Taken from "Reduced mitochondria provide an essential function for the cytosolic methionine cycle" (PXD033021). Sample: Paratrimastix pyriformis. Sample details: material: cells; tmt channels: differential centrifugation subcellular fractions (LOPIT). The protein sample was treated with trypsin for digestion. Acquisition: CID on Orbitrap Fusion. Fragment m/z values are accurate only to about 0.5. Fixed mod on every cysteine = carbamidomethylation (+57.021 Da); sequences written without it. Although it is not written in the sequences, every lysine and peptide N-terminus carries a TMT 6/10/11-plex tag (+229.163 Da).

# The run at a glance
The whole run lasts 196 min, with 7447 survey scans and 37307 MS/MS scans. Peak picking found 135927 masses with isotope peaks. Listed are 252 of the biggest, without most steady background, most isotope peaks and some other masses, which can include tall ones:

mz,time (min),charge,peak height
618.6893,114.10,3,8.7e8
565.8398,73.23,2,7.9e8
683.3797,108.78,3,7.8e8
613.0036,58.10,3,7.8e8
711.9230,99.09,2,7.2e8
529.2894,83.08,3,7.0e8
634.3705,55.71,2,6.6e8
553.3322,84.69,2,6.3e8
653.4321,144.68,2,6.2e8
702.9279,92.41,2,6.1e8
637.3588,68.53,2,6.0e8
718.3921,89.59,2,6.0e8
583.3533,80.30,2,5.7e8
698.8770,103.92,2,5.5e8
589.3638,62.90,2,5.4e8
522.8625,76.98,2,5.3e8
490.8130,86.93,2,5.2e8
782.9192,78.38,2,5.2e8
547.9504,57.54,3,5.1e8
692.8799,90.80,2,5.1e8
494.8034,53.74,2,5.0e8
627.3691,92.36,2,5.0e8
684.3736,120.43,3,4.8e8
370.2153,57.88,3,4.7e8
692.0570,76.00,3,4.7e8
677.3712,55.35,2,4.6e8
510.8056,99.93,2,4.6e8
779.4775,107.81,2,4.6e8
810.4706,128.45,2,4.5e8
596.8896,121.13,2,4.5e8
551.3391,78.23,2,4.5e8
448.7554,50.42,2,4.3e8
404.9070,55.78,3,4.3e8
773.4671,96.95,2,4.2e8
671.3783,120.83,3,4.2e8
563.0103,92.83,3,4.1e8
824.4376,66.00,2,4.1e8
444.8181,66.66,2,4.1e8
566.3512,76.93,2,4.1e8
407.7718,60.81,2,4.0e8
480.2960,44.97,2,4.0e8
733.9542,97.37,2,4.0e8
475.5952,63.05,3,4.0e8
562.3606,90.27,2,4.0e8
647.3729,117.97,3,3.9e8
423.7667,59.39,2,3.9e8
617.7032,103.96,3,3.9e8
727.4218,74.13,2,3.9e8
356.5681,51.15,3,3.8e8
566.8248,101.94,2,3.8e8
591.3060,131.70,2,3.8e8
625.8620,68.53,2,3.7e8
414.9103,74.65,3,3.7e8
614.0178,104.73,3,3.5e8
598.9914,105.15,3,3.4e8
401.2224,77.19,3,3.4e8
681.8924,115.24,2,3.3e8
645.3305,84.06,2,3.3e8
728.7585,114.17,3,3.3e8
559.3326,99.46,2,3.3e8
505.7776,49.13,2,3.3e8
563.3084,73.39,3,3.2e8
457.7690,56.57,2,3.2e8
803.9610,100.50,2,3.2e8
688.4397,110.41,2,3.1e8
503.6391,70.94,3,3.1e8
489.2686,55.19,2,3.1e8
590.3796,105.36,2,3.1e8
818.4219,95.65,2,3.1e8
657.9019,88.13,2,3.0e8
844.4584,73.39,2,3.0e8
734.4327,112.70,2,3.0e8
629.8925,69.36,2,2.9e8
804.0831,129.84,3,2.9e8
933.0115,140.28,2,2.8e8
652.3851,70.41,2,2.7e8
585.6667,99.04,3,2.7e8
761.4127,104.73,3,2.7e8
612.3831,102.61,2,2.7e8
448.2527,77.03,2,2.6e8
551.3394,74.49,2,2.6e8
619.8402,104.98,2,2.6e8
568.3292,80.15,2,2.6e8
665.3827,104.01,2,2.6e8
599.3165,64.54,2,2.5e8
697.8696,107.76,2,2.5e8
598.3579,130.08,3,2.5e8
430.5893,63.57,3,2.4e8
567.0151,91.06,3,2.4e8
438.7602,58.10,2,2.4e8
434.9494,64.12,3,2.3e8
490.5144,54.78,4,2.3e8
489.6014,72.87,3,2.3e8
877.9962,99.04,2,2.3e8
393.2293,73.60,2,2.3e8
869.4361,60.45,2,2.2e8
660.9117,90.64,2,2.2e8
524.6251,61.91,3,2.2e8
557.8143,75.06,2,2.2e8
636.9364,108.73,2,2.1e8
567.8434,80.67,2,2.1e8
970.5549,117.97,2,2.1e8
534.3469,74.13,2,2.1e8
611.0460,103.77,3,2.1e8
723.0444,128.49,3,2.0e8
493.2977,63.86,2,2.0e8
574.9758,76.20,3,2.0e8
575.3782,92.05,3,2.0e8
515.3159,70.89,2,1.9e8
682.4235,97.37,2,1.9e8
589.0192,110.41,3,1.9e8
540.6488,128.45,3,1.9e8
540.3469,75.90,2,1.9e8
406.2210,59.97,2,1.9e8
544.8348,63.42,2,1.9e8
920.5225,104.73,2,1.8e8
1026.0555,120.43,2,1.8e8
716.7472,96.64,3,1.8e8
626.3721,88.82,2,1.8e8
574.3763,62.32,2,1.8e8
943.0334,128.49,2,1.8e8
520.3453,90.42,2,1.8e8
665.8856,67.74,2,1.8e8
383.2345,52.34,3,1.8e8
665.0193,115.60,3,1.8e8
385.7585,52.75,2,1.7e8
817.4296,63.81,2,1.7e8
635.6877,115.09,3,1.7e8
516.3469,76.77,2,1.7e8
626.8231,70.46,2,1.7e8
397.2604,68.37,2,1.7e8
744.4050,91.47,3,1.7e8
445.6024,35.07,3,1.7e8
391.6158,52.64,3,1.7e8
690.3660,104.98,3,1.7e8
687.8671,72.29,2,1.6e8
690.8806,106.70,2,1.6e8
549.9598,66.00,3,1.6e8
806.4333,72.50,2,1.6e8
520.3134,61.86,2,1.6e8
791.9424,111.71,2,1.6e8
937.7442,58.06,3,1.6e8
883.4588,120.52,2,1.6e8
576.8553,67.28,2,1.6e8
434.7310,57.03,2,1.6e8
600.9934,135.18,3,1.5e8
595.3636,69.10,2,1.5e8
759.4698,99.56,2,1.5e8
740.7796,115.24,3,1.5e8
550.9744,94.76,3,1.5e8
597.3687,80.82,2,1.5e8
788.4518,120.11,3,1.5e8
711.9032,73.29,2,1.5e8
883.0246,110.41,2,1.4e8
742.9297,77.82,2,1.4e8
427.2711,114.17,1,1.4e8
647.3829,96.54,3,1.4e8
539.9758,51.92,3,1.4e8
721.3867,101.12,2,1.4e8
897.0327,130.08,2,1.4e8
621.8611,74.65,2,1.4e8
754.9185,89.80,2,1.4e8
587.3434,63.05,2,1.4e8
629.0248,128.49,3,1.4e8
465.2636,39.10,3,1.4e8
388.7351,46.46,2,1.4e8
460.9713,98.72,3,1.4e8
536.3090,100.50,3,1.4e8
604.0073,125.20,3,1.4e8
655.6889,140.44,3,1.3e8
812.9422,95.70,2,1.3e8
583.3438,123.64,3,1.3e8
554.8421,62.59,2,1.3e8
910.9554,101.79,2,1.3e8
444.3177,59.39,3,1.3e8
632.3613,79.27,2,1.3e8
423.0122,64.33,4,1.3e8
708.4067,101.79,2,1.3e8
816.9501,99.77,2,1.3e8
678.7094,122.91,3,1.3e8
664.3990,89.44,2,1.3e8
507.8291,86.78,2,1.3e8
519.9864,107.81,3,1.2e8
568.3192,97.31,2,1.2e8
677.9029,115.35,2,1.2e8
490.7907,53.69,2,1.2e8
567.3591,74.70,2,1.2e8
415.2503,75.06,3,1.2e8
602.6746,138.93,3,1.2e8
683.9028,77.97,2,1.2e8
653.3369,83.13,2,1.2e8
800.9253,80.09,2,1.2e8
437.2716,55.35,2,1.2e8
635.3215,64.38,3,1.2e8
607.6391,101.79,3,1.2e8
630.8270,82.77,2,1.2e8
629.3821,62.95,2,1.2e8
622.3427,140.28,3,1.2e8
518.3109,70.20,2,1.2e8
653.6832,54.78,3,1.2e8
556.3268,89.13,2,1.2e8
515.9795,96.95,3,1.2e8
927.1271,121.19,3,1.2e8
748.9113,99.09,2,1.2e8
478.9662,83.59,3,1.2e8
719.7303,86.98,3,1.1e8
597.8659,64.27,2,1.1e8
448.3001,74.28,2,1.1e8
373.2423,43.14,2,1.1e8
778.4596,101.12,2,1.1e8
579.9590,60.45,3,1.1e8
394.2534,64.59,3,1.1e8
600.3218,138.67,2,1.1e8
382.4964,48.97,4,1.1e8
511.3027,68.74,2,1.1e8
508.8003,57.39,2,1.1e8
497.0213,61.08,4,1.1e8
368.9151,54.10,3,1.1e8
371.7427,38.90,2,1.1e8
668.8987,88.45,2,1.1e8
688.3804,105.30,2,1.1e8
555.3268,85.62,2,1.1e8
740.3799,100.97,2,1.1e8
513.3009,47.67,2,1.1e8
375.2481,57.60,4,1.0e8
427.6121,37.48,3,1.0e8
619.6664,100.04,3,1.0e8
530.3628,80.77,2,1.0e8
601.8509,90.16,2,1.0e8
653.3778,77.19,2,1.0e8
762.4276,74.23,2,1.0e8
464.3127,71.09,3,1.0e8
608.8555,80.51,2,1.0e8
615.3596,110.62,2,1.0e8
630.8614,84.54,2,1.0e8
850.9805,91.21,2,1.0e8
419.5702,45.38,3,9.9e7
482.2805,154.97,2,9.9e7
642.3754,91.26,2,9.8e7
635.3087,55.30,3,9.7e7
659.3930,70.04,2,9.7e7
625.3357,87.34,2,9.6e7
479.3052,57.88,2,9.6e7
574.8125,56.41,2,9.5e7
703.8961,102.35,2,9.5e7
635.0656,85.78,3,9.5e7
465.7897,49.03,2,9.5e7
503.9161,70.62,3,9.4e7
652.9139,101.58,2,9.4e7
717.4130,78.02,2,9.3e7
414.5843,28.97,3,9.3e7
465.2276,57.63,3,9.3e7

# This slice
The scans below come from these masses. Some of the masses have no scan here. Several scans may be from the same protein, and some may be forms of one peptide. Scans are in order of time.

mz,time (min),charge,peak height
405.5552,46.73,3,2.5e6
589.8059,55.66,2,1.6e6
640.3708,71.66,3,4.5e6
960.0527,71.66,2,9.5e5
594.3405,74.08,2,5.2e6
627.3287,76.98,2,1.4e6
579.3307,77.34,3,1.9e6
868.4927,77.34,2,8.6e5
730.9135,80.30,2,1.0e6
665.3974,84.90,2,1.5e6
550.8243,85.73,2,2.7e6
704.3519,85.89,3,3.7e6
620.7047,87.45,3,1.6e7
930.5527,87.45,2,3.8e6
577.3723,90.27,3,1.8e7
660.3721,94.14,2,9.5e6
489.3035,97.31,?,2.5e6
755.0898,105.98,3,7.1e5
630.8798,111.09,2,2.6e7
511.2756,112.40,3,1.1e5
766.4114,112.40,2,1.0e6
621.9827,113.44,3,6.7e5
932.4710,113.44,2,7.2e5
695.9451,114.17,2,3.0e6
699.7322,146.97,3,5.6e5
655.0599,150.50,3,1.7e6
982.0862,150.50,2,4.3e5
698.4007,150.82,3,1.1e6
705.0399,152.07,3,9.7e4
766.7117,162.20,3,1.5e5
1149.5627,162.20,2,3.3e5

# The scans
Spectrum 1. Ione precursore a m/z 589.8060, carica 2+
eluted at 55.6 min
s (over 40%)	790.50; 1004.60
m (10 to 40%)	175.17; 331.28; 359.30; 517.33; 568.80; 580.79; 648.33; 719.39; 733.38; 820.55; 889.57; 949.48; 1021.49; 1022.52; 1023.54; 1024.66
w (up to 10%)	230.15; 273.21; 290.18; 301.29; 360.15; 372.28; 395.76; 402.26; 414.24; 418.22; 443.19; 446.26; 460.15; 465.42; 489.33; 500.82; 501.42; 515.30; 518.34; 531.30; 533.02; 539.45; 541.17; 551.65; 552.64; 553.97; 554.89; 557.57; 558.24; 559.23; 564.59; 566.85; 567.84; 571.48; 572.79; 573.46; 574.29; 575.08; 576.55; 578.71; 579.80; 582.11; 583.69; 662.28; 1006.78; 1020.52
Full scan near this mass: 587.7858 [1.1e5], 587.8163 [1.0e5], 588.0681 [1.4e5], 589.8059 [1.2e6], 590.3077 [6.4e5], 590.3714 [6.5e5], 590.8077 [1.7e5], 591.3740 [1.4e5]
Identified fragments: [(175.17, "y(1) +R"), (290.18, "y(2) +D"), (531.30, "y(5) +AAV"), (662.28, "y(6) +M"), (733.38, "y(7) +A"), (820.55, "y(8) +S"), (359.30, "b(1) +E"), (446.26, "b(2) +S"), (517.33, "b(3) +A"), (648.33, "b(4) +M"), (719.39, "b(5) +A"), (790.50, "b(6) +A"), (889.57, "b(7) +V"), (1004.60, "b(8) +D"), (273.21, "y(2)-NH3"), (372.28, "y(3)-NH3"), (443.19, "y(4)-NH3"), (331.28, "a(1)"), (489.33, "a(3)"), (580.79, "prec-H2O++"), (360.15, "b(1) 13C"), (518.34, "b(3) 13C")]
Possible identities:
* ESAMAAVDR (prob. 0.99)

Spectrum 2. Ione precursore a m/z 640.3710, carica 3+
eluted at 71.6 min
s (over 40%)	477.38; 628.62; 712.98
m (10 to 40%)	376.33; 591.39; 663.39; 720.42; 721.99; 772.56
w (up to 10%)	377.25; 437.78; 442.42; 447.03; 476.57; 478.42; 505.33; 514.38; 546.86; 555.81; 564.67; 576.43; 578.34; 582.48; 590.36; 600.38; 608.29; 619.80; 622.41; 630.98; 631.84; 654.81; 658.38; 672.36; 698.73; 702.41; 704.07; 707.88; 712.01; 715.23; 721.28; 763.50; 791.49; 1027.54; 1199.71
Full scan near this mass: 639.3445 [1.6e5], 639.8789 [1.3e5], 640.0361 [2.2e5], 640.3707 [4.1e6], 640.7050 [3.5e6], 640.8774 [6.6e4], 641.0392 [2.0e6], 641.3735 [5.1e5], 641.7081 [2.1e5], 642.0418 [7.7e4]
Identified fragments: [(376.33, "y(1) +K"), (477.38, "y(2) +T"), (576.43, "y(3) +V"), (663.39, "y(4) +S"), (720.42, "y(5) +G"), (514.38, "b(8)++"), (1199.71, "b(10) +TA"), (600.38, "b(10)++"), (628.62, "b(11)++ +G"), (672.36, "b(12)++ +S"), (721.99, "b(13)++ +V"), (772.56, "b(14)++ +T"), (702.41, "y(5)-H2O"), (555.81, "b(9)-H2O++"), (591.39, "b(10)-H2O++"), (619.80, "b(11)-H2O++"), (712.98, "b(13)-H2O++"), (763.50, "b(14)-H2O++"), (377.25, "y(1) 13C"), (478.42, "y(2) 13C"), (721.28, "y(5) 13C")]
Possible identities:
* LVQQNGGTTAGSVTK (prob. 0.99)

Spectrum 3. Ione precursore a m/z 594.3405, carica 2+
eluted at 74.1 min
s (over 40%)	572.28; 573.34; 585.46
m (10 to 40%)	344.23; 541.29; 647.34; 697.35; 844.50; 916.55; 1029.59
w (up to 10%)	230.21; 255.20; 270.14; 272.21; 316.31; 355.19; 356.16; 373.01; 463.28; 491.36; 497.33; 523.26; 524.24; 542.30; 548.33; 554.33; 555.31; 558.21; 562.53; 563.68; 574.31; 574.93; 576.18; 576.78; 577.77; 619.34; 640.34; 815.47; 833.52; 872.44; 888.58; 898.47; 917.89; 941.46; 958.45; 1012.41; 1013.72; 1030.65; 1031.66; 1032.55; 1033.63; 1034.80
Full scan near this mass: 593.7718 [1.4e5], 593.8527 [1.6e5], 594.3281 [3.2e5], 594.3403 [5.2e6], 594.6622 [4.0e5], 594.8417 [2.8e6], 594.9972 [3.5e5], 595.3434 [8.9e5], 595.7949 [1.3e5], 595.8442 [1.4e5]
Identified fragments: [(272.21, "y(2) +PR"), (541.29, "y(5) +PAT"), (697.35, "y(7) +GV"), (844.50, "y(8) +F"), (344.23, "b(1) +N"), (491.36, "b(2) +F"), (548.33, "b(3) +G"), (647.34, "b(4) +V"), (815.47, "b(6) +PA"), (916.55, "b(7) +T"), (255.20, "y(2)-NH3"), (524.24, "y(5)-NH3"), (316.31, "a(1)"), (463.28, "a(2)"), (619.34, "a(4)"), (585.46, "prec-H2O++"), (542.30, "y(5) 13C")]
Possible identities:
* NFGVPATPR (prob. 0.99)

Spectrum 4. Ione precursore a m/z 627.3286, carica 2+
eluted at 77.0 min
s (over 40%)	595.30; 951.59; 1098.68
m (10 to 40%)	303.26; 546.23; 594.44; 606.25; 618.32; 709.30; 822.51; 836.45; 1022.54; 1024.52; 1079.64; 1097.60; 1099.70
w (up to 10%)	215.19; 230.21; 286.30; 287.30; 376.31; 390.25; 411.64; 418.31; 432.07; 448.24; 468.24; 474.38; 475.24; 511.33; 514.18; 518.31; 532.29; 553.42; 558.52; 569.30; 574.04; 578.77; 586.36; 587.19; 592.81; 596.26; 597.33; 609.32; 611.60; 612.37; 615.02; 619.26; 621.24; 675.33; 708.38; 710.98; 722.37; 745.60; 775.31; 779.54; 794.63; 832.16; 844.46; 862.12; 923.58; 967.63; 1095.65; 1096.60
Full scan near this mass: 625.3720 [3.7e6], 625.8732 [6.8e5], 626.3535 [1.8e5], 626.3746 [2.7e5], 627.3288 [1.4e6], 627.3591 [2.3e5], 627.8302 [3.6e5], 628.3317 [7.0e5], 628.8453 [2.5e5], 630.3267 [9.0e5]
Identified fragments: [(303.26, "y(3) +AGR"), (708.38, "y(6) +YLE"), (779.54, "y(7) +A"), (836.45, "y(8) +G"), (967.63, "y(9) +M"), (287.30, "b(1) +G"), (418.31, "b(2) +M"), (475.24, "b(3) +G"), (546.23, "b(4) +A"), (709.30, "b(5) +Y"), (822.51, "b(6) +L"), (951.59, "b(7) +E"), (1022.54, "b(8) +A"), (1079.64, "b(9) +G"), (215.19, "y(2)-NH3"), (286.30, "y(3)-NH3"), (518.31, "a(4)"), (923.58, "a(7)"), (618.32, "prec-H2O++")]
Possible identities:
* GMGAYLEAGR (prob. 0.99)

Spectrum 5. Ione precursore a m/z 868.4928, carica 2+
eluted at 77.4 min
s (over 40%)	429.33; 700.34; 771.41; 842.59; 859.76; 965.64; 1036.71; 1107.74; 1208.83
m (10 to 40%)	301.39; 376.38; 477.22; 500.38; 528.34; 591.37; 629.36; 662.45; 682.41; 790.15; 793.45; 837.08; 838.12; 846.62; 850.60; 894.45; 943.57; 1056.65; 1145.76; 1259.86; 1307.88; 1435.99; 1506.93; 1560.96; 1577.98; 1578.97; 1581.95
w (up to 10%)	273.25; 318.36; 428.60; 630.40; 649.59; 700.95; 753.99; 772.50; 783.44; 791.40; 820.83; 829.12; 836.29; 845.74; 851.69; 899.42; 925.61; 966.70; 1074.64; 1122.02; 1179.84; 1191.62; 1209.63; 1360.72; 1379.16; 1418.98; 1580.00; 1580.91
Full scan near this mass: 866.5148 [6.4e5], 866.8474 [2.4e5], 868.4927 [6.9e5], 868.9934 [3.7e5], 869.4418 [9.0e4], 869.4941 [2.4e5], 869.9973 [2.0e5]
Identified fragments: [(376.38, "y(1) +K"), (477.22, "y(2) +T"), (591.37, "y(3) +N"), (662.45, "y(4) +A"), (793.45, "y(5) +M"), (894.45, "y(6) +T"), (965.64, "y(7) +A"), (1036.71, "y(8) +A"), (1107.74, "y(9) +A"), (1208.83, "y(10) +T"), (1307.88, "y(11) +V"), (1435.99, "y(12) +Q"), (301.39, "b(1) +A"), (429.33, "b(2) +Q"), (528.34, "b(3) +V"), (629.36, "b(4) +T"), (700.34, "b(5) +A"), (771.41, "b(6) +A"), (842.59, "b(7) +A"), (943.57, "b(8) +T"), (1074.64, "b(9) +M"), (1145.76, "b(10) +A"), (1259.86, "b(11) +N"), (1360.72, "b(12) +T"), (1191.62, "y(10)-NH3"), (1418.98, "y(12)-NH3"), (682.41, "b(5)-H2O"), (925.61, "b(8)-H2O"), (1056.65, "b(9)-H2O"), (273.25, "a(1)"), (500.38, "a(3)"), (859.76, "prec-H2O++"), (630.40, "b(4) 13C"), (772.50, "b(6) 13C"), (966.70, "y(7) 13C"), (1209.63, "y(10) 13C")]
Possible identities:
* AQVTAAATMANTK (prob. 0.99)

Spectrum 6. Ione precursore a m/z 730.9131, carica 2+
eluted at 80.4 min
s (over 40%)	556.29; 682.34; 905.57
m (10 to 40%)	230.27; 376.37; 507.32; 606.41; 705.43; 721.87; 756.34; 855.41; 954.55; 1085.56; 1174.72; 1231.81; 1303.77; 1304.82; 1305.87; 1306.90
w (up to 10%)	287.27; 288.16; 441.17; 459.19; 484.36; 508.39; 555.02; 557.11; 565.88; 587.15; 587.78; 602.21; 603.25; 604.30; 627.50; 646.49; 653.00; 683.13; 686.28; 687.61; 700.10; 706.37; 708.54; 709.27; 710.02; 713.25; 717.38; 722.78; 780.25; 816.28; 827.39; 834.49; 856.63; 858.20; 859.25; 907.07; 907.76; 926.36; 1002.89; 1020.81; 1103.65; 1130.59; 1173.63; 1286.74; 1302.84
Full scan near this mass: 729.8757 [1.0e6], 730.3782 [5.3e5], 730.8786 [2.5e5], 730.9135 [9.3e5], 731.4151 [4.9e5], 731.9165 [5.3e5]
Identified fragments: [(376.37, "y(1) +K"), (507.32, "y(2) +M"), (606.41, "y(3) +V"), (705.43, "y(4) +V"), (834.49, "y(5) +E"), (905.57, "y(6) +A"), (1174.72, "y(9) +PGD"), (287.27, "b(1) +G"), (441.17, "b(3) +PG"), (556.29, "b(4) +D"), (756.34, "b(6) +AE"), (855.41, "b(7) +V"), (954.55, "b(8) +V"), (1085.56, "b(9) +M"), (721.87, "prec-H2O++"), (508.39, "y(2) 13C"), (557.11, "b(4) 13C"), (706.37, "y(4) 13C")]
Possible identities:
* GPGDAEVVMK (prob. 0.99)

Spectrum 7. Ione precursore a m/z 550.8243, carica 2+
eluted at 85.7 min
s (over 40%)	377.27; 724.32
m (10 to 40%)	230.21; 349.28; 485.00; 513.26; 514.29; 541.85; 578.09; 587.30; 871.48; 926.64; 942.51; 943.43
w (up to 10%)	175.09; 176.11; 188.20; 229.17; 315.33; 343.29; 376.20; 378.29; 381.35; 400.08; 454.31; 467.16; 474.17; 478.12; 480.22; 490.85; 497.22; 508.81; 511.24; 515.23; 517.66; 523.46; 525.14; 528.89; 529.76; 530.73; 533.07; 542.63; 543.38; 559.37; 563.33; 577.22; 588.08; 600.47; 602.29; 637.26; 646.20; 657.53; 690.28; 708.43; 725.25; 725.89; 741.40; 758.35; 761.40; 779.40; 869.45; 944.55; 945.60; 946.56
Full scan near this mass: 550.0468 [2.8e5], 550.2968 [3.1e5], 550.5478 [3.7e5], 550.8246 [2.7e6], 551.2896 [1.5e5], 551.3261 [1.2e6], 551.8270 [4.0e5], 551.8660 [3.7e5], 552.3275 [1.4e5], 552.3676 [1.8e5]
Identified fragments: [(175.09, "y(1) +R"), (514.29, "y(5)"), (724.32, "y(7) +PI"), (377.27, "b(1) +F"), (474.17, "b(2) +P"), (587.30, "b(3) +I"), (741.40, "b(5) +PG"), (869.45, "b(6) +Q"), (926.64, "b(7) +G"), (343.29, "y(3)-NH3"), (497.22, "y(5)-NH3"), (349.28, "a(1)"), (559.37, "a(3)"), (541.85, "prec-H2O++"), (378.29, "b(1) 13C"), (515.23, "y(5) 13C"), (725.25, "y(7) 13C")]
Possible identities:
* FPIPGQGR (prob. 0.80)

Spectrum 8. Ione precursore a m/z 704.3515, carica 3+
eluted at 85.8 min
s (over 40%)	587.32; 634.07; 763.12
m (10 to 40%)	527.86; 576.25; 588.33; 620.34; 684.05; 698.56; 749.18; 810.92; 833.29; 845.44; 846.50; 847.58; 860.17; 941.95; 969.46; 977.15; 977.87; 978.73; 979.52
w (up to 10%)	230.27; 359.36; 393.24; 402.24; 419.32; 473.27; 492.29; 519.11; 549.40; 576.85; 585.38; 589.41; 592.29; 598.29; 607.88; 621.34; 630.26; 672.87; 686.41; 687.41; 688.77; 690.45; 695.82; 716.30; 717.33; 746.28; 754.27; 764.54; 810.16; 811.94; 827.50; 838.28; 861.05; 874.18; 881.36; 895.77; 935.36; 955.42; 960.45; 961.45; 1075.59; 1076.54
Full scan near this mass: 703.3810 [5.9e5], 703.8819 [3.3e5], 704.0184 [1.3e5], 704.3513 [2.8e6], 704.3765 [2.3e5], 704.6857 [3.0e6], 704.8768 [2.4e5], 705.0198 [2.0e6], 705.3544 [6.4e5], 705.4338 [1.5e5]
Identified fragments: [(419.32, "y(3) +PFR"), (587.32, "y(5) +PA"), (716.30, "y(6) +E"), (845.44, "y(7) +E"), (960.45, "y(8) +D"), (1075.59, "y(9) +D"), (746.28, "y(12)++ +PYR"), (860.17, "y(15)++ +VGA"), (393.24, "b(1) +Y"), (492.29, "b(2) +V"), (549.40, "b(3) +G"), (620.34, "b(4) +A"), (576.25, "b(8)++"), (634.07, "b(9)++ +D"), (763.12, "b(11)++ +EE"), (969.46, "b(15)++"), (402.24, "y(3)-NH3"), (473.27, "y(4)-NH3"), (588.33, "y(5) 13C"), (621.34, "b(4) 13C")]
Possible identities:
* YVGAPYRDDEEPAPFR (prob. 0.99)

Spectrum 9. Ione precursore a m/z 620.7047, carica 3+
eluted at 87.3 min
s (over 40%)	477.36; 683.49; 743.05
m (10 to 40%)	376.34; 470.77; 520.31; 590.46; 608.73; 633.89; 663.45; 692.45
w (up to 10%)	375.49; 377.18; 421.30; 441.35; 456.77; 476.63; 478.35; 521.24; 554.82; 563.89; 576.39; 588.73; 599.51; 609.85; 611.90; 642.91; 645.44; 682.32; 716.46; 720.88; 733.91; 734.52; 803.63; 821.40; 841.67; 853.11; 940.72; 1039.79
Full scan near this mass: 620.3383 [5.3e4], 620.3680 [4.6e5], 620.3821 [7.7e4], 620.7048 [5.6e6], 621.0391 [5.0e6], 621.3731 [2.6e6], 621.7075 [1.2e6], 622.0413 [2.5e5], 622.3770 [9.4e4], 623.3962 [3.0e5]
Identified fragments: [(376.34, "y(1) +K"), (477.36, "y(2) +T"), (576.39, "y(3) +V"), (663.45, "y(4) +S"), (734.52, "y(5) +A"), (821.40, "y(6) +S"), (841.67, "b(7)"), (940.72, "b(8) +V"), (470.77, "b(8)++"), (1039.79, "b(9) +V"), (520.31, "b(9)++"), (563.89, "b(10)++ +S"), (599.51, "b(11)++ +A"), (642.91, "b(12)++ +S"), (692.45, "b(13)++ +V"), (743.05, "b(14)++ +T"), (803.63, "y(6)-H2O"), (554.82, "b(10)-H2O++"), (590.46, "b(11)-H2O++"), (633.89, "b(12)-H2O++"), (683.49, "b(13)-H2O++"), (733.91, "b(14)-H2O++"), (377.18, "y(1) 13C"), (478.35, "y(2) 13C")]
Possible identities:
* AINQAGGVVSASVTK (prob. 0.99)

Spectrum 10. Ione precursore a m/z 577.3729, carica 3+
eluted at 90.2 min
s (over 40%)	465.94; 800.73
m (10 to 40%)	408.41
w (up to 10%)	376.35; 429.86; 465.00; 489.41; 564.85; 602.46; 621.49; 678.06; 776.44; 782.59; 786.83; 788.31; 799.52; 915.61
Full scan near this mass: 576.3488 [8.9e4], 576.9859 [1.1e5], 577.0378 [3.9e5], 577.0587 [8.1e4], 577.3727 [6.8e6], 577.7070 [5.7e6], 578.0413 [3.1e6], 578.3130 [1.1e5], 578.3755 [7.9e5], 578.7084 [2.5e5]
Identified fragments: [(376.35, "y(1) +K"), (489.41, "y(2) +L"), (602.46, "y(3) +L"), (800.73, "y(5) +PT"), (915.61, "y(6) +D"), (408.41, "b(3)++ +LKD"), (465.94, "b(4)++ +D")]
Possible identities:
* LKDDPTLLK (prob. 0.99)

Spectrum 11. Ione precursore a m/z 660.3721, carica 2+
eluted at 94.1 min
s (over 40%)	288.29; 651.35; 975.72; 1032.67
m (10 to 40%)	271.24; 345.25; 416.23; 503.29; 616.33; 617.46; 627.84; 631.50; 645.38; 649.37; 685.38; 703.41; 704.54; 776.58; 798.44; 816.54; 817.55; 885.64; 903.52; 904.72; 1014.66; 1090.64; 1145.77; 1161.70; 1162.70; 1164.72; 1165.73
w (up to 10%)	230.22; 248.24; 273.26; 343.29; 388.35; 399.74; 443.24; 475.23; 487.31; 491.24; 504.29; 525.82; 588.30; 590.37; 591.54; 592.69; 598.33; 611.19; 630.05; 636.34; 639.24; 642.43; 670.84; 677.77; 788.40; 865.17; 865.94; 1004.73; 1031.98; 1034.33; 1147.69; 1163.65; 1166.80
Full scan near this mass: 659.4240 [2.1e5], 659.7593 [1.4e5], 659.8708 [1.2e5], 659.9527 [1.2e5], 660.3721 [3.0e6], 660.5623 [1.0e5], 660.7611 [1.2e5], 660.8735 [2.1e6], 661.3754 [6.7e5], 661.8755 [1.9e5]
Identified fragments: [(288.29, "y(2) +LR"), (904.72, "y(8)"), (975.72, "y(9) +A"), (345.25, "b(1) +D"), (416.23, "b(2) +A"), (503.29, "b(3) +S"), (616.33, "b(4) +L"), (703.41, "b(5) +S"), (816.54, "b(6) +L"), (903.52, "b(7) +S"), (1032.67, "b(8) +E"), (1145.77, "b(9) +L"), (271.24, "y(2)-NH3"), (487.31, "y(4)-NH3"), (598.33, "b(4)-H2O"), (685.38, "b(5)-H2O"), (798.44, "b(6)-H2O"), (885.64, "b(7)-H2O"), (1014.66, "b(8)-H2O"), (388.35, "a(2)"), (475.23, "a(3)"), (588.30, "a(4)"), (651.35, "prec-H2O++")]
Possible identities:
* DASLSLSELR (prob. 0.99)

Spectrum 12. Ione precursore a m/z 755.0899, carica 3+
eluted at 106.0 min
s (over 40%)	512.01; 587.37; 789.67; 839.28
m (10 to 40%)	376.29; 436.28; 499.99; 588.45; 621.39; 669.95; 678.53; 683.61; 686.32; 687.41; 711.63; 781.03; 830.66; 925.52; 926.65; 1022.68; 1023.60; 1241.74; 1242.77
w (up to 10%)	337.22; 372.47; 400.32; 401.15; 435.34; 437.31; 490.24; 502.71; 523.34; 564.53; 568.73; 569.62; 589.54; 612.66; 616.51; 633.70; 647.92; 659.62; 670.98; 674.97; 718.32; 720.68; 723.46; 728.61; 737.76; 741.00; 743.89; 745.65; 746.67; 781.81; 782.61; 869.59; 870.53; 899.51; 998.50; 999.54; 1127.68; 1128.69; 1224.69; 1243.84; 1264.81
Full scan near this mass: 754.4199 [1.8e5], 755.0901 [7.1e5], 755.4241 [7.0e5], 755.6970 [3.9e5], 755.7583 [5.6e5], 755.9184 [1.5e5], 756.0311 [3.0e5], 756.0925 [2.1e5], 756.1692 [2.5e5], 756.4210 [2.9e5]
Identified fragments: [(376.29, "y(1) +K"), (490.24, "y(2) +N"), (587.37, "y(3) +P"), (686.32, "y(4) +V"), (925.52, "y(7) +PAA"), (1022.68, "y(8) +P"), (512.01, "y(8)++"), (400.32, "b(2) +VA"), (869.59, "b(6)"), (998.50, "b(7) +E"), (499.99, "b(7)++"), (1127.68, "b(8) +E"), (564.53, "b(8)++"), (1241.74, "b(9) +N"), (621.39, "b(9)++"), (669.95, "b(10)++ +P"), (789.67, "b(13)++ +PAA"), (839.28, "b(14)++ +V"), (588.45, "y(3) 13C"), (870.53, "b(6) 13C"), (926.65, "y(7) 13C"), (999.54, "b(7) 13C"), (1023.60, "y(8) 13C"), (1128.69, "b(8) 13C"), (1242.77, "b(9) 13C")]
Possible identities:
* VAPMQLEENPPAAVPNK (prob. 0.99)

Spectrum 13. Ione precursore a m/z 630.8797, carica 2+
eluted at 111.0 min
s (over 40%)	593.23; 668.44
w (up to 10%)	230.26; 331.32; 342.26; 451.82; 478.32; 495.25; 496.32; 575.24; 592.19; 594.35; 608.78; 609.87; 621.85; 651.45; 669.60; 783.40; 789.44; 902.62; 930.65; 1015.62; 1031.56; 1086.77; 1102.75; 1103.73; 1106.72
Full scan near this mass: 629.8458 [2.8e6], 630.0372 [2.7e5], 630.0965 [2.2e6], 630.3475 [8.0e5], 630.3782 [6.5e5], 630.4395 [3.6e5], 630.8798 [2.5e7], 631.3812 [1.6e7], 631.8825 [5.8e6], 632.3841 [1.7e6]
Identified fragments: [(668.44, "y(6)"), (930.65, "y(8) +FD"), (331.32, "b(1) +T"), (478.32, "b(2) +F"), (593.23, "b(3) +D"), (789.44, "b(5) +PV"), (902.62, "b(6) +L"), (1015.62, "b(7) +L"), (1086.77, "b(8) +A"), (621.85, "prec-H2O++"), (594.35, "b(3) 13C"), (669.60, "y(6) 13C")]
Possible identities:
* TFDPVLLAR (prob. 0.99)

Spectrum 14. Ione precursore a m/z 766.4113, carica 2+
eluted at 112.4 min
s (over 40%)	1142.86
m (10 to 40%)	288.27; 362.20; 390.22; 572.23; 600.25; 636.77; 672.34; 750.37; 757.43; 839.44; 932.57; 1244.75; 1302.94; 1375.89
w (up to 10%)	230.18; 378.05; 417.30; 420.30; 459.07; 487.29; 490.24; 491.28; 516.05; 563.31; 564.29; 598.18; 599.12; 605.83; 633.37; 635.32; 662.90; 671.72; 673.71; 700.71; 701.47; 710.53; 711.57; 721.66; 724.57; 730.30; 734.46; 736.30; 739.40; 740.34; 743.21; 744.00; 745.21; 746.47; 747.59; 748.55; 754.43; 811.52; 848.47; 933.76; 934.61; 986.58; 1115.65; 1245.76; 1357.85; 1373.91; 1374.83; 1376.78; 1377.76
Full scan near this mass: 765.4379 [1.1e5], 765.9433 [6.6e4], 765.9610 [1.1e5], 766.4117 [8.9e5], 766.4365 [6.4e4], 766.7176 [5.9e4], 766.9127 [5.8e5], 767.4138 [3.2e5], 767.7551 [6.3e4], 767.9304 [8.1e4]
Identified fragments: [(288.27, "y(2) +LR"), (417.30, "y(3) +E"), (932.57, "y(8)"), (1142.86, "y(10) +PL"), (390.22, "b(1) +C"), (487.29, "b(2) +P"), (600.25, "b(3) +L"), (839.44, "b(6) +PAA"), (986.58, "b(7) +F"), (1115.65, "b(8) +E"), (1244.75, "b(9) +E"), (1357.85, "b(10) +L"), (746.47, "y(6)-H2O"), (750.37, "b(5)-H2O"), (362.20, "a(1)"), (811.52, "a(6)"), (572.23, "a(3) or y(10)++"), (757.43, "prec-H2O++"), (933.76, "y(8) 13C"), (1245.76, "b(9) 13C")]
Possible identities:
* CPLPAAFEELR (prob. 0.99)

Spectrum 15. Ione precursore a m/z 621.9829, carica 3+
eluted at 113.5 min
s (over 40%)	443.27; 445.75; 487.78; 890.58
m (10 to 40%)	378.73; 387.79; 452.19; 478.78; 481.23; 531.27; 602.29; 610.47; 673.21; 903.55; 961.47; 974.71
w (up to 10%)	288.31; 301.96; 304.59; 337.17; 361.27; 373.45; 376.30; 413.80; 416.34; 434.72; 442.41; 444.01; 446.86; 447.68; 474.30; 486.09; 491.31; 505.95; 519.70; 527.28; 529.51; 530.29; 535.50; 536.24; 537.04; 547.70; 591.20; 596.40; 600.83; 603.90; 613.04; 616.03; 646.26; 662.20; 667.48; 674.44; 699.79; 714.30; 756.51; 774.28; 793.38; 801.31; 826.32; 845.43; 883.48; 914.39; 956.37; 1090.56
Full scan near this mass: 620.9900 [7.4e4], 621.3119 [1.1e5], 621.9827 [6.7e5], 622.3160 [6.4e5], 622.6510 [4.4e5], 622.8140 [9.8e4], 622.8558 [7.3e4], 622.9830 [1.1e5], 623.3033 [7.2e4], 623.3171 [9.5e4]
Identified fragments: [(288.31, "y(2) +LR"), (416.34, "y(3) +Q"), (531.27, "y(4) +D"), (662.20, "y(5) +M"), (793.38, "y(6) +M"), (890.58, "y(7) +P"), (445.75, "y(7)++"), (961.47, "y(8) +A"), (481.23, "y(8)++"), (1090.56, "y(9) +E"), (596.40, "y(10)++ +T"), (361.27, "b(1) +M"), (474.30, "b(2) +L"), (602.29, "b(3) +Q"), (673.21, "b(4) +A"), (387.79, "b(5)++ +T"), (903.55, "b(6) +E"), (452.19, "b(6)++"), (974.71, "b(7) +A"), (487.78, "b(7)++"), (845.43, "b(13)++"), (756.51, "b(5)-H2O"), (478.78, "b(7)-H2O++")]
Possible identities:
* MLQATEAPMMDQLR (prob. 0.99)

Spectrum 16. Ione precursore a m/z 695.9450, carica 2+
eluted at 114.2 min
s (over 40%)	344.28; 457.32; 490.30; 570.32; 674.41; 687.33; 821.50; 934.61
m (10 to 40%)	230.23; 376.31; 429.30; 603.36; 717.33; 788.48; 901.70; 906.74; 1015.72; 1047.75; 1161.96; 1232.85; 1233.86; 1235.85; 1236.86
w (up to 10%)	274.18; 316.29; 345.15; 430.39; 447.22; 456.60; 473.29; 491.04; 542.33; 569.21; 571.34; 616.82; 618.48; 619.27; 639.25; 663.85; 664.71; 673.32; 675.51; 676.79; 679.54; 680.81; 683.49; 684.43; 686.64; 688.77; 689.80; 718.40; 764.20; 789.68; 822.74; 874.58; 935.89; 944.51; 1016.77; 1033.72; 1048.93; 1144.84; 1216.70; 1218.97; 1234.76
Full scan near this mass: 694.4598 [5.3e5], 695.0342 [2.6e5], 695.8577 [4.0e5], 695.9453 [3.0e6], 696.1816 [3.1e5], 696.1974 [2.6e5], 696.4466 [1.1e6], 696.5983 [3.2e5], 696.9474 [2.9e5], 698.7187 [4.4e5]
Identified fragments: [(376.31, "y(1) +K"), (603.36, "y(4) +GAV"), (674.41, "y(5) +A"), (901.70, "y(7) +QV"), (490.30, "b(2) +IF"), (618.48, "b(3) +Q"), (717.33, "b(4) +V"), (788.48, "b(5) +A"), (1015.72, "b(8) +GAV"), (457.32, "y(2)-H2O"), (473.29, "b(2)-NH3"), (687.33, "prec-H2O++"), (675.51, "y(5) 13C"), (718.40, "b(4) 13C"), (1016.77, "b(8) 13C")]
Possible identities:
* IFQVAGAVK (prob. 0.45)
* IFQVAGVAK (prob. 0.05)

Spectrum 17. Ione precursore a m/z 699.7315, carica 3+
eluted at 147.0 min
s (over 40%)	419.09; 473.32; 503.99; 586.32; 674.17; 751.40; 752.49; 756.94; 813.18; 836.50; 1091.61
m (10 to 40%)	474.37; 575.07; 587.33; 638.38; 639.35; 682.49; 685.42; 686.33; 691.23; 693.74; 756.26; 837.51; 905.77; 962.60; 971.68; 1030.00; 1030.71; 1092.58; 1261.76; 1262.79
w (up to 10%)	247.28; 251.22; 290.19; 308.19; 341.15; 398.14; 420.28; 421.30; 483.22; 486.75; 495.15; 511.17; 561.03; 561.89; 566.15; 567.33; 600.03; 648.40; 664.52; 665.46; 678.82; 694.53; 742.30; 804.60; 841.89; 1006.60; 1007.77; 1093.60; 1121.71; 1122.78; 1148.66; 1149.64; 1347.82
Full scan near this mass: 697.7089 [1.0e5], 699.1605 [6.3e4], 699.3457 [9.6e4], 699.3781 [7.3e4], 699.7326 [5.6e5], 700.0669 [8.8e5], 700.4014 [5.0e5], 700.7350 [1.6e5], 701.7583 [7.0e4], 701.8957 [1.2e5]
Identified fragments: [(473.32, "y(4)"), (586.32, "y(5) +L"), (836.50, "y(7) +HL"), (1006.60, "y(9) +GL"), (503.99, "y(9)++"), (1121.71, "y(10) +D"), (674.17, "y(12)++ +PQ"), (511.17, "y(14)+++ +AL"), (420.28, "b(1) +W[Trp->Kynurenin]"), (567.33, "b(2) +F"), (638.38, "b(3) +A"), (751.40, "b(4) +L"), (1091.61, "b(7) +PQD"), (1148.66, "b(8) +G"), (575.07, "b(8)++"), (1261.76, "b(9) +L"), (756.26, "b(11)++ +HL"), (813.18, "b(12)++ +L"), (905.77, "b(14)++ +GQ"), (682.49, "y(6)-NH3"), (693.74, "prec-H2O+++"), (474.37, "y(4) 13C"), (587.33, "y(5) 13C"), (639.35, "b(3) 13C"), (837.51, "y(7) 13C"), (1092.58, "b(7) 13C")]
Possible identities:
* W[Trp->Kynurenin]FALPQDGLHLLGQLR (prob. 0.90)

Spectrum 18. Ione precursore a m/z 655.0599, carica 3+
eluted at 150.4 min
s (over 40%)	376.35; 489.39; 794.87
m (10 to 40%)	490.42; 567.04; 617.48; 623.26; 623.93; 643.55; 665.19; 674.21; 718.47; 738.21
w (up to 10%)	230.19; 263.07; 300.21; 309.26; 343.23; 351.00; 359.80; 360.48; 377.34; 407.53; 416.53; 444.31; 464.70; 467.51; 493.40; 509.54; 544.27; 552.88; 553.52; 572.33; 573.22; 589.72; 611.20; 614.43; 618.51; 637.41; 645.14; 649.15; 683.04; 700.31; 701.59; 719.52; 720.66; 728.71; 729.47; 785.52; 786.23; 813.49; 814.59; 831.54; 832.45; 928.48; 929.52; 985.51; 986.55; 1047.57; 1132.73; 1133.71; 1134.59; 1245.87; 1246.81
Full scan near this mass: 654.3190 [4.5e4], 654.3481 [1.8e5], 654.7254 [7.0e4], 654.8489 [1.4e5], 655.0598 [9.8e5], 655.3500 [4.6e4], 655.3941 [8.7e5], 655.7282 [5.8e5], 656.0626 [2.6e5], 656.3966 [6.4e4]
Identified fragments: [(376.35, "y(1) +K"), (489.39, "y(2) +L"), (617.48, "y(3) +Q"), (718.47, "y(4) +T"), (359.80, "y(4)++"), (831.54, "y(5) +L"), (444.31, "b(2) +TL"), (700.31, "b(4) +QQ"), (928.48, "b(6) +LD"), (985.51, "b(7) +G"), (493.40, "b(7)++"), (567.04, "b(8)++ +F"), (674.21, "b(10)++ +LT"), (738.21, "b(11)++ +Q"), (794.87, "b(12)++ +L"), (509.54, "y(7)-H2O++"), (1246.81, "y(9)-NH3"), (665.19, "b(10)-H2O++"), (623.26, "b(9)++ or y(9)-H2O++"), (649.15, "prec-H2O+++"), (377.34, "y(1) 13C"), (490.42, "y(2) 13C"), (618.51, "y(3) 13C"), (719.52, "y(4) 13C"), (929.52, "b(6) 13C"), (986.55, "b(7) 13C")]
Possible identities:
* TLQQLDGFLTQLK (prob. 0.99)

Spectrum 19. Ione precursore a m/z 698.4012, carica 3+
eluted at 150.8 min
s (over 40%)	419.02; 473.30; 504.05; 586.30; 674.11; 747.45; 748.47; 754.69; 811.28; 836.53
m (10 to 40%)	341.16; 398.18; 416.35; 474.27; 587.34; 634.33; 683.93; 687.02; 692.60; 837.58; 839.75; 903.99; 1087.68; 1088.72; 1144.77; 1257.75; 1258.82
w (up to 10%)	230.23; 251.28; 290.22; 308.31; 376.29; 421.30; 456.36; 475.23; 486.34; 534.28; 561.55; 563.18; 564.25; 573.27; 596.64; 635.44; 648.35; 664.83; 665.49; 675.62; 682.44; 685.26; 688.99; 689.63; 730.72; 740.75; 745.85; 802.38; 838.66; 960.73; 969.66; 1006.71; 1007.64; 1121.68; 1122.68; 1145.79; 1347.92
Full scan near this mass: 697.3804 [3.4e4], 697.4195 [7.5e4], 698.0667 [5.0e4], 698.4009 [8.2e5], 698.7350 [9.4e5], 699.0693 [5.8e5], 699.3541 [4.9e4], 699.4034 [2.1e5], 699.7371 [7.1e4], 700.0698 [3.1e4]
Compared with scan 17, this peptide measures about 3.99 Da lighter. The peaks in common include that scan's y(4), y(5), y(7), y(9), y(9)++, y(10) and y(12)++. Moved by the same mass, divided by the ion's charge: scan 17's b(3) to 634.33, b(4) to 747.45, b(7) to 1087.68, b(9) to 1257.75, b(11)++ to 754.69.
Identified fragments: [(473.30, "y(4)"), (586.30, "y(5) +L"), (836.53, "y(7) +HL"), (419.02, "y(7)++"), (1006.71, "y(9) +GL"), (504.05, "y(9)++"), (1121.68, "y(10) +D"), (561.55, "y(10)++"), (674.11, "y(12)++ +PQ"), (730.72, "y(13)++ +L"), (634.33, "b(3) +WFA"), (747.45, "b(4) +L"), (1087.68, "b(7) +PQD"), (1257.75, "b(9) +GL"), (754.69, "b(11)++ +HL"), (811.28, "b(12)++ +L"), (903.99, "b(14)++ +GQ"), (398.18, "y(3)-H2O"), (456.36, "y(4)-NH3"), (682.44, "y(6)-NH3"), (688.99, "b(10)-H2O++"), (416.35, "y(3) or b(1)"), (839.75, "y(15)++ or b(13)++"), (692.60, "prec-H2O+++"), (474.27, "y(4) 13C"), (587.34, "y(5) 13C"), (635.44, "b(3) 13C"), (748.47, "b(4) 13C"), (837.58, "y(7) 13C"), (1007.64, "y(9) 13C"), (1088.72, "b(7) 13C")]
Possible identities:
* WFALPQDGLHLLGQLR (prob. 0.99)

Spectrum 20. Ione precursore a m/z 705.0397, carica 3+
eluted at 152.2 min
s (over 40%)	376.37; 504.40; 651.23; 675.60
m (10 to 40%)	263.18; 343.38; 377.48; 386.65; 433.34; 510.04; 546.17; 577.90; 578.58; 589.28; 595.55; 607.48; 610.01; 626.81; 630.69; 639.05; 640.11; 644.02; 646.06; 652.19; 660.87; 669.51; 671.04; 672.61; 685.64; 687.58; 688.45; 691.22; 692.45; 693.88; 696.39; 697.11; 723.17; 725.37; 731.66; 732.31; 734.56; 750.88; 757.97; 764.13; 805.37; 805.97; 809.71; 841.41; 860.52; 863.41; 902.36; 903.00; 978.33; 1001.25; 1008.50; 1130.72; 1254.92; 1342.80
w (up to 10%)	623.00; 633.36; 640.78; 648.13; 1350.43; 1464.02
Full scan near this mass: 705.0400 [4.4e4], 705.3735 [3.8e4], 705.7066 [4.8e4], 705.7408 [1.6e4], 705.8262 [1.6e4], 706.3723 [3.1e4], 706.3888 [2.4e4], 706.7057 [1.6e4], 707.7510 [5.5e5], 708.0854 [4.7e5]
Identified fragments: [(376.37, "y(1) +K"), (504.40, "y(2) +Q"), (651.23, "y(3) +F"), (764.13, "y(11)++"), (343.38, "b(1) +L"), (510.04, "b(7)++"), (640.11, "b(9)++ +ME"), (675.60, "b(10)++ +A"), (732.31, "b(11)++ +L"), (805.37, "b(12)++ +F"), (633.36, "y(3)-H2O"), (630.69, "b(9)-H2O++"), (860.52, "b(13)-H2O++"), (652.19, "y(3) 13C")]
Possible identities:
* LPFDDSNMEALFQK (prob. 0.85)

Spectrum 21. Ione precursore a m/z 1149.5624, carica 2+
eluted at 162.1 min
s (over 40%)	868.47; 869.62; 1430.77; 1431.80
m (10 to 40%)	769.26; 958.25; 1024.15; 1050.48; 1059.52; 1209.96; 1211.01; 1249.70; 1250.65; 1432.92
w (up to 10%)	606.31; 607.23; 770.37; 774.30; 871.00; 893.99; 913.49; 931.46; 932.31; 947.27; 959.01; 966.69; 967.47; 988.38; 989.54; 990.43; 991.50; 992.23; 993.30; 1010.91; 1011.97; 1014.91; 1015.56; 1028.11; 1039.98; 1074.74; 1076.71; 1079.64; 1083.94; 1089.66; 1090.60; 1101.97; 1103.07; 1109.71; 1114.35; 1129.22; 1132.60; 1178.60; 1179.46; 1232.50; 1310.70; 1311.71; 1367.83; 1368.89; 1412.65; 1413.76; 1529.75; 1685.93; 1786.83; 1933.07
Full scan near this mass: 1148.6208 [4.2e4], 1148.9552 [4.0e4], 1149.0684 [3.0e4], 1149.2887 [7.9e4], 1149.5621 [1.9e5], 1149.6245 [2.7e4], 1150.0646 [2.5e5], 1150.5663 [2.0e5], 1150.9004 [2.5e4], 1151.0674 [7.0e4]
Identified fragments: [(931.46, "y(8)"), (988.38, "y(9) +G"), (1089.66, "y(10) +T"), (1430.77, "y(13) +PDE"), (1529.75, "y(14) +V"), (606.31, "b(4)"), (769.26, "b(5) +Y"), (868.47, "b(6) +V"), (1310.70, "b(10)"), (1367.83, "b(11) +G"), (1933.07, "b(16)"), (913.49, "y(8)-H2O"), (1412.65, "y(13)-H2O"), (770.37, "b(5) 13C"), (869.62, "b(6) 13C"), (1311.71, "b(10) 13C"), (1368.89, "b(11) 13C")]
Possible identities:
* YGGVYVPDETGPGYTFLAY (prob. 0.90)

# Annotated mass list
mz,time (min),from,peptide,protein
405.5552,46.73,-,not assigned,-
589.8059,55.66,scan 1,ESAMAAVDR,Protein kinase domain-containing protein (A0ABQ8UF45)
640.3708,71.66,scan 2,LVQQNGGTTAGSVTK,BRCT domain-containing protein (A0ABQ8UEP4)
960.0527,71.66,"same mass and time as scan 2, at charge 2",LVQQNGGTTAGSVTK,BRCT domain-containing protein (A0ABQ8UEP4)
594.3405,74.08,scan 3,NFGVPATPR,Glycogen debranching enzyme (A0ABQ8UKS1)
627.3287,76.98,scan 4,GMGAYLEAGR,Uncharacterized protein (A0ABQ8UE31)
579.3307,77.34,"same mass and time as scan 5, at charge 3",AQVTAAATMANTK,77 kDa echinoderm microtubule-associated protein (A0ABQ8UN04)
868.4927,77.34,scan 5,AQVTAAATMANTK,77 kDa echinoderm microtubule-associated protein (A0ABQ8UN04)
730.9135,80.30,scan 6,GPGDAEVVMK,Protein kinase domain-containing protein (A0ABQ8UF45)
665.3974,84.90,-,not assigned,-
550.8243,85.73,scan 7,FPIPGQGR (uncertain),"77 kDa echinoderm microtubule-associated protein (A0ABQ8UN04), if the peptide is right"
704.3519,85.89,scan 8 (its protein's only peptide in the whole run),YVGAPYRDDEEPAPFR,Krr family protein (A0ABQ8UUD5) (rests on one peptide)
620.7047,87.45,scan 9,AINQAGGVVSASVTK,BRCT domain-containing protein (A0ABQ8UEP4)
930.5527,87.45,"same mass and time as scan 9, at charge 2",AINQAGGVVSASVTK,BRCT domain-containing protein (A0ABQ8UEP4)
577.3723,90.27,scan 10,LKDDPTLLK,Chromatin-remodeling complex ATPase chain Iswi (A0ABQ8UDD0)
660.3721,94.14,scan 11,DASLSLSELR,Chromatin-remodeling complex ATPase chain Iswi (A0ABQ8UDD0)
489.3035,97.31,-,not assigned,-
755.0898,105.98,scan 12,VAPMQLEENPPAAVPNK,Uncharacterized protein (A0ABQ8UPX3)
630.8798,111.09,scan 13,TFDPVLLAR,Integral membrane protein (A0ABQ8UC55)
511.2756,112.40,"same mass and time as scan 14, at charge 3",CPLPAAFEELR,Uncharacterized protein (A0ABQ8UHC3)
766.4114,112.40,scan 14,CPLPAAFEELR,Uncharacterized protein (A0ABQ8UHC3)
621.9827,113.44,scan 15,MLQATEAPMMDQLR,Elongation factor 1-alpha 1 (A0ABQ8URP2)
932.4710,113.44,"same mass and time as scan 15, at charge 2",MLQATEAPMMDQLR,Elongation factor 1-alpha 1 (A0ABQ8URP2)
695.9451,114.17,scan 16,IFQVAGAVK (only a guess),"Uncharacterized protein (A0ABQ8UE31), if the peptide is right"
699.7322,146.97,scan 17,W[Trp->Kynurenin]FALPQDGLHLLGQLR,Uncharacterized protein (A0ABQ8UHC3)
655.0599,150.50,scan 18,TLQQLDGFLTQLK,Uncharacterized protein (A0ABQ8UPX3)
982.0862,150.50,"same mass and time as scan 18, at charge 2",TLQQLDGFLTQLK,Uncharacterized protein (A0ABQ8UPX3)
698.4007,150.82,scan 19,WFALPQDGLHLLGQLR,Uncharacterized protein (A0ABQ8UHC3)
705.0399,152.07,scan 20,LPFDDSNMEALFQK,non-specific serine/threonine protein kinase (A0ABQ8UE45)
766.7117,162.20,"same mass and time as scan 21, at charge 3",YGGVYVPDETGPGYTFLAY,Glycogen debranching enzyme (A0ABQ8UKS1)
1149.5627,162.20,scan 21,YGGVYVPDETGPGYTFLAY,Glycogen debranching enzyme (A0ABQ8UKS1)

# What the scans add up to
- Scans 1 and 6: 2 peptides of Protein kinase domain-containing protein (PAPYR_7951, A0ABQ8UF45). These scans cover residues 421-430 and 498-506 of its 647 residues.
- Scans 2 and 9: 2 peptides of BRCT domain-containing protein (PAPYR_8442, A0ABQ8UEP4). These scans cover residues 11-25 and 176-190 of its 222 residues.
- Scans 3 and 21: 2 peptides of Glycogen debranching enzyme (PAPYR_5993, A0ABQ8UKS1). These scans cover residues 242-250 and 278-296 of its 583 residues.
- Scans 10 and 11: 2 peptides of Chromatin-remodeling complex ATPase chain Iswi (PAPYR_10354, A0ABQ8UDD0). These scans cover residues 54-63 and 260-268 of its 1086 residues.
- Scans 12 and 18: 2 peptides of Uncharacterized protein (PAPYR_2242, A0ABQ8UPX3). These scans cover residues 103-119 and 360-372 of its 829 residues.
- Scans 14, 17 and 19: 2 peptides of Uncharacterized protein (PAPYR_6161, A0ABQ8UHC3). These scans cover residues 104-130 of its 162 residues.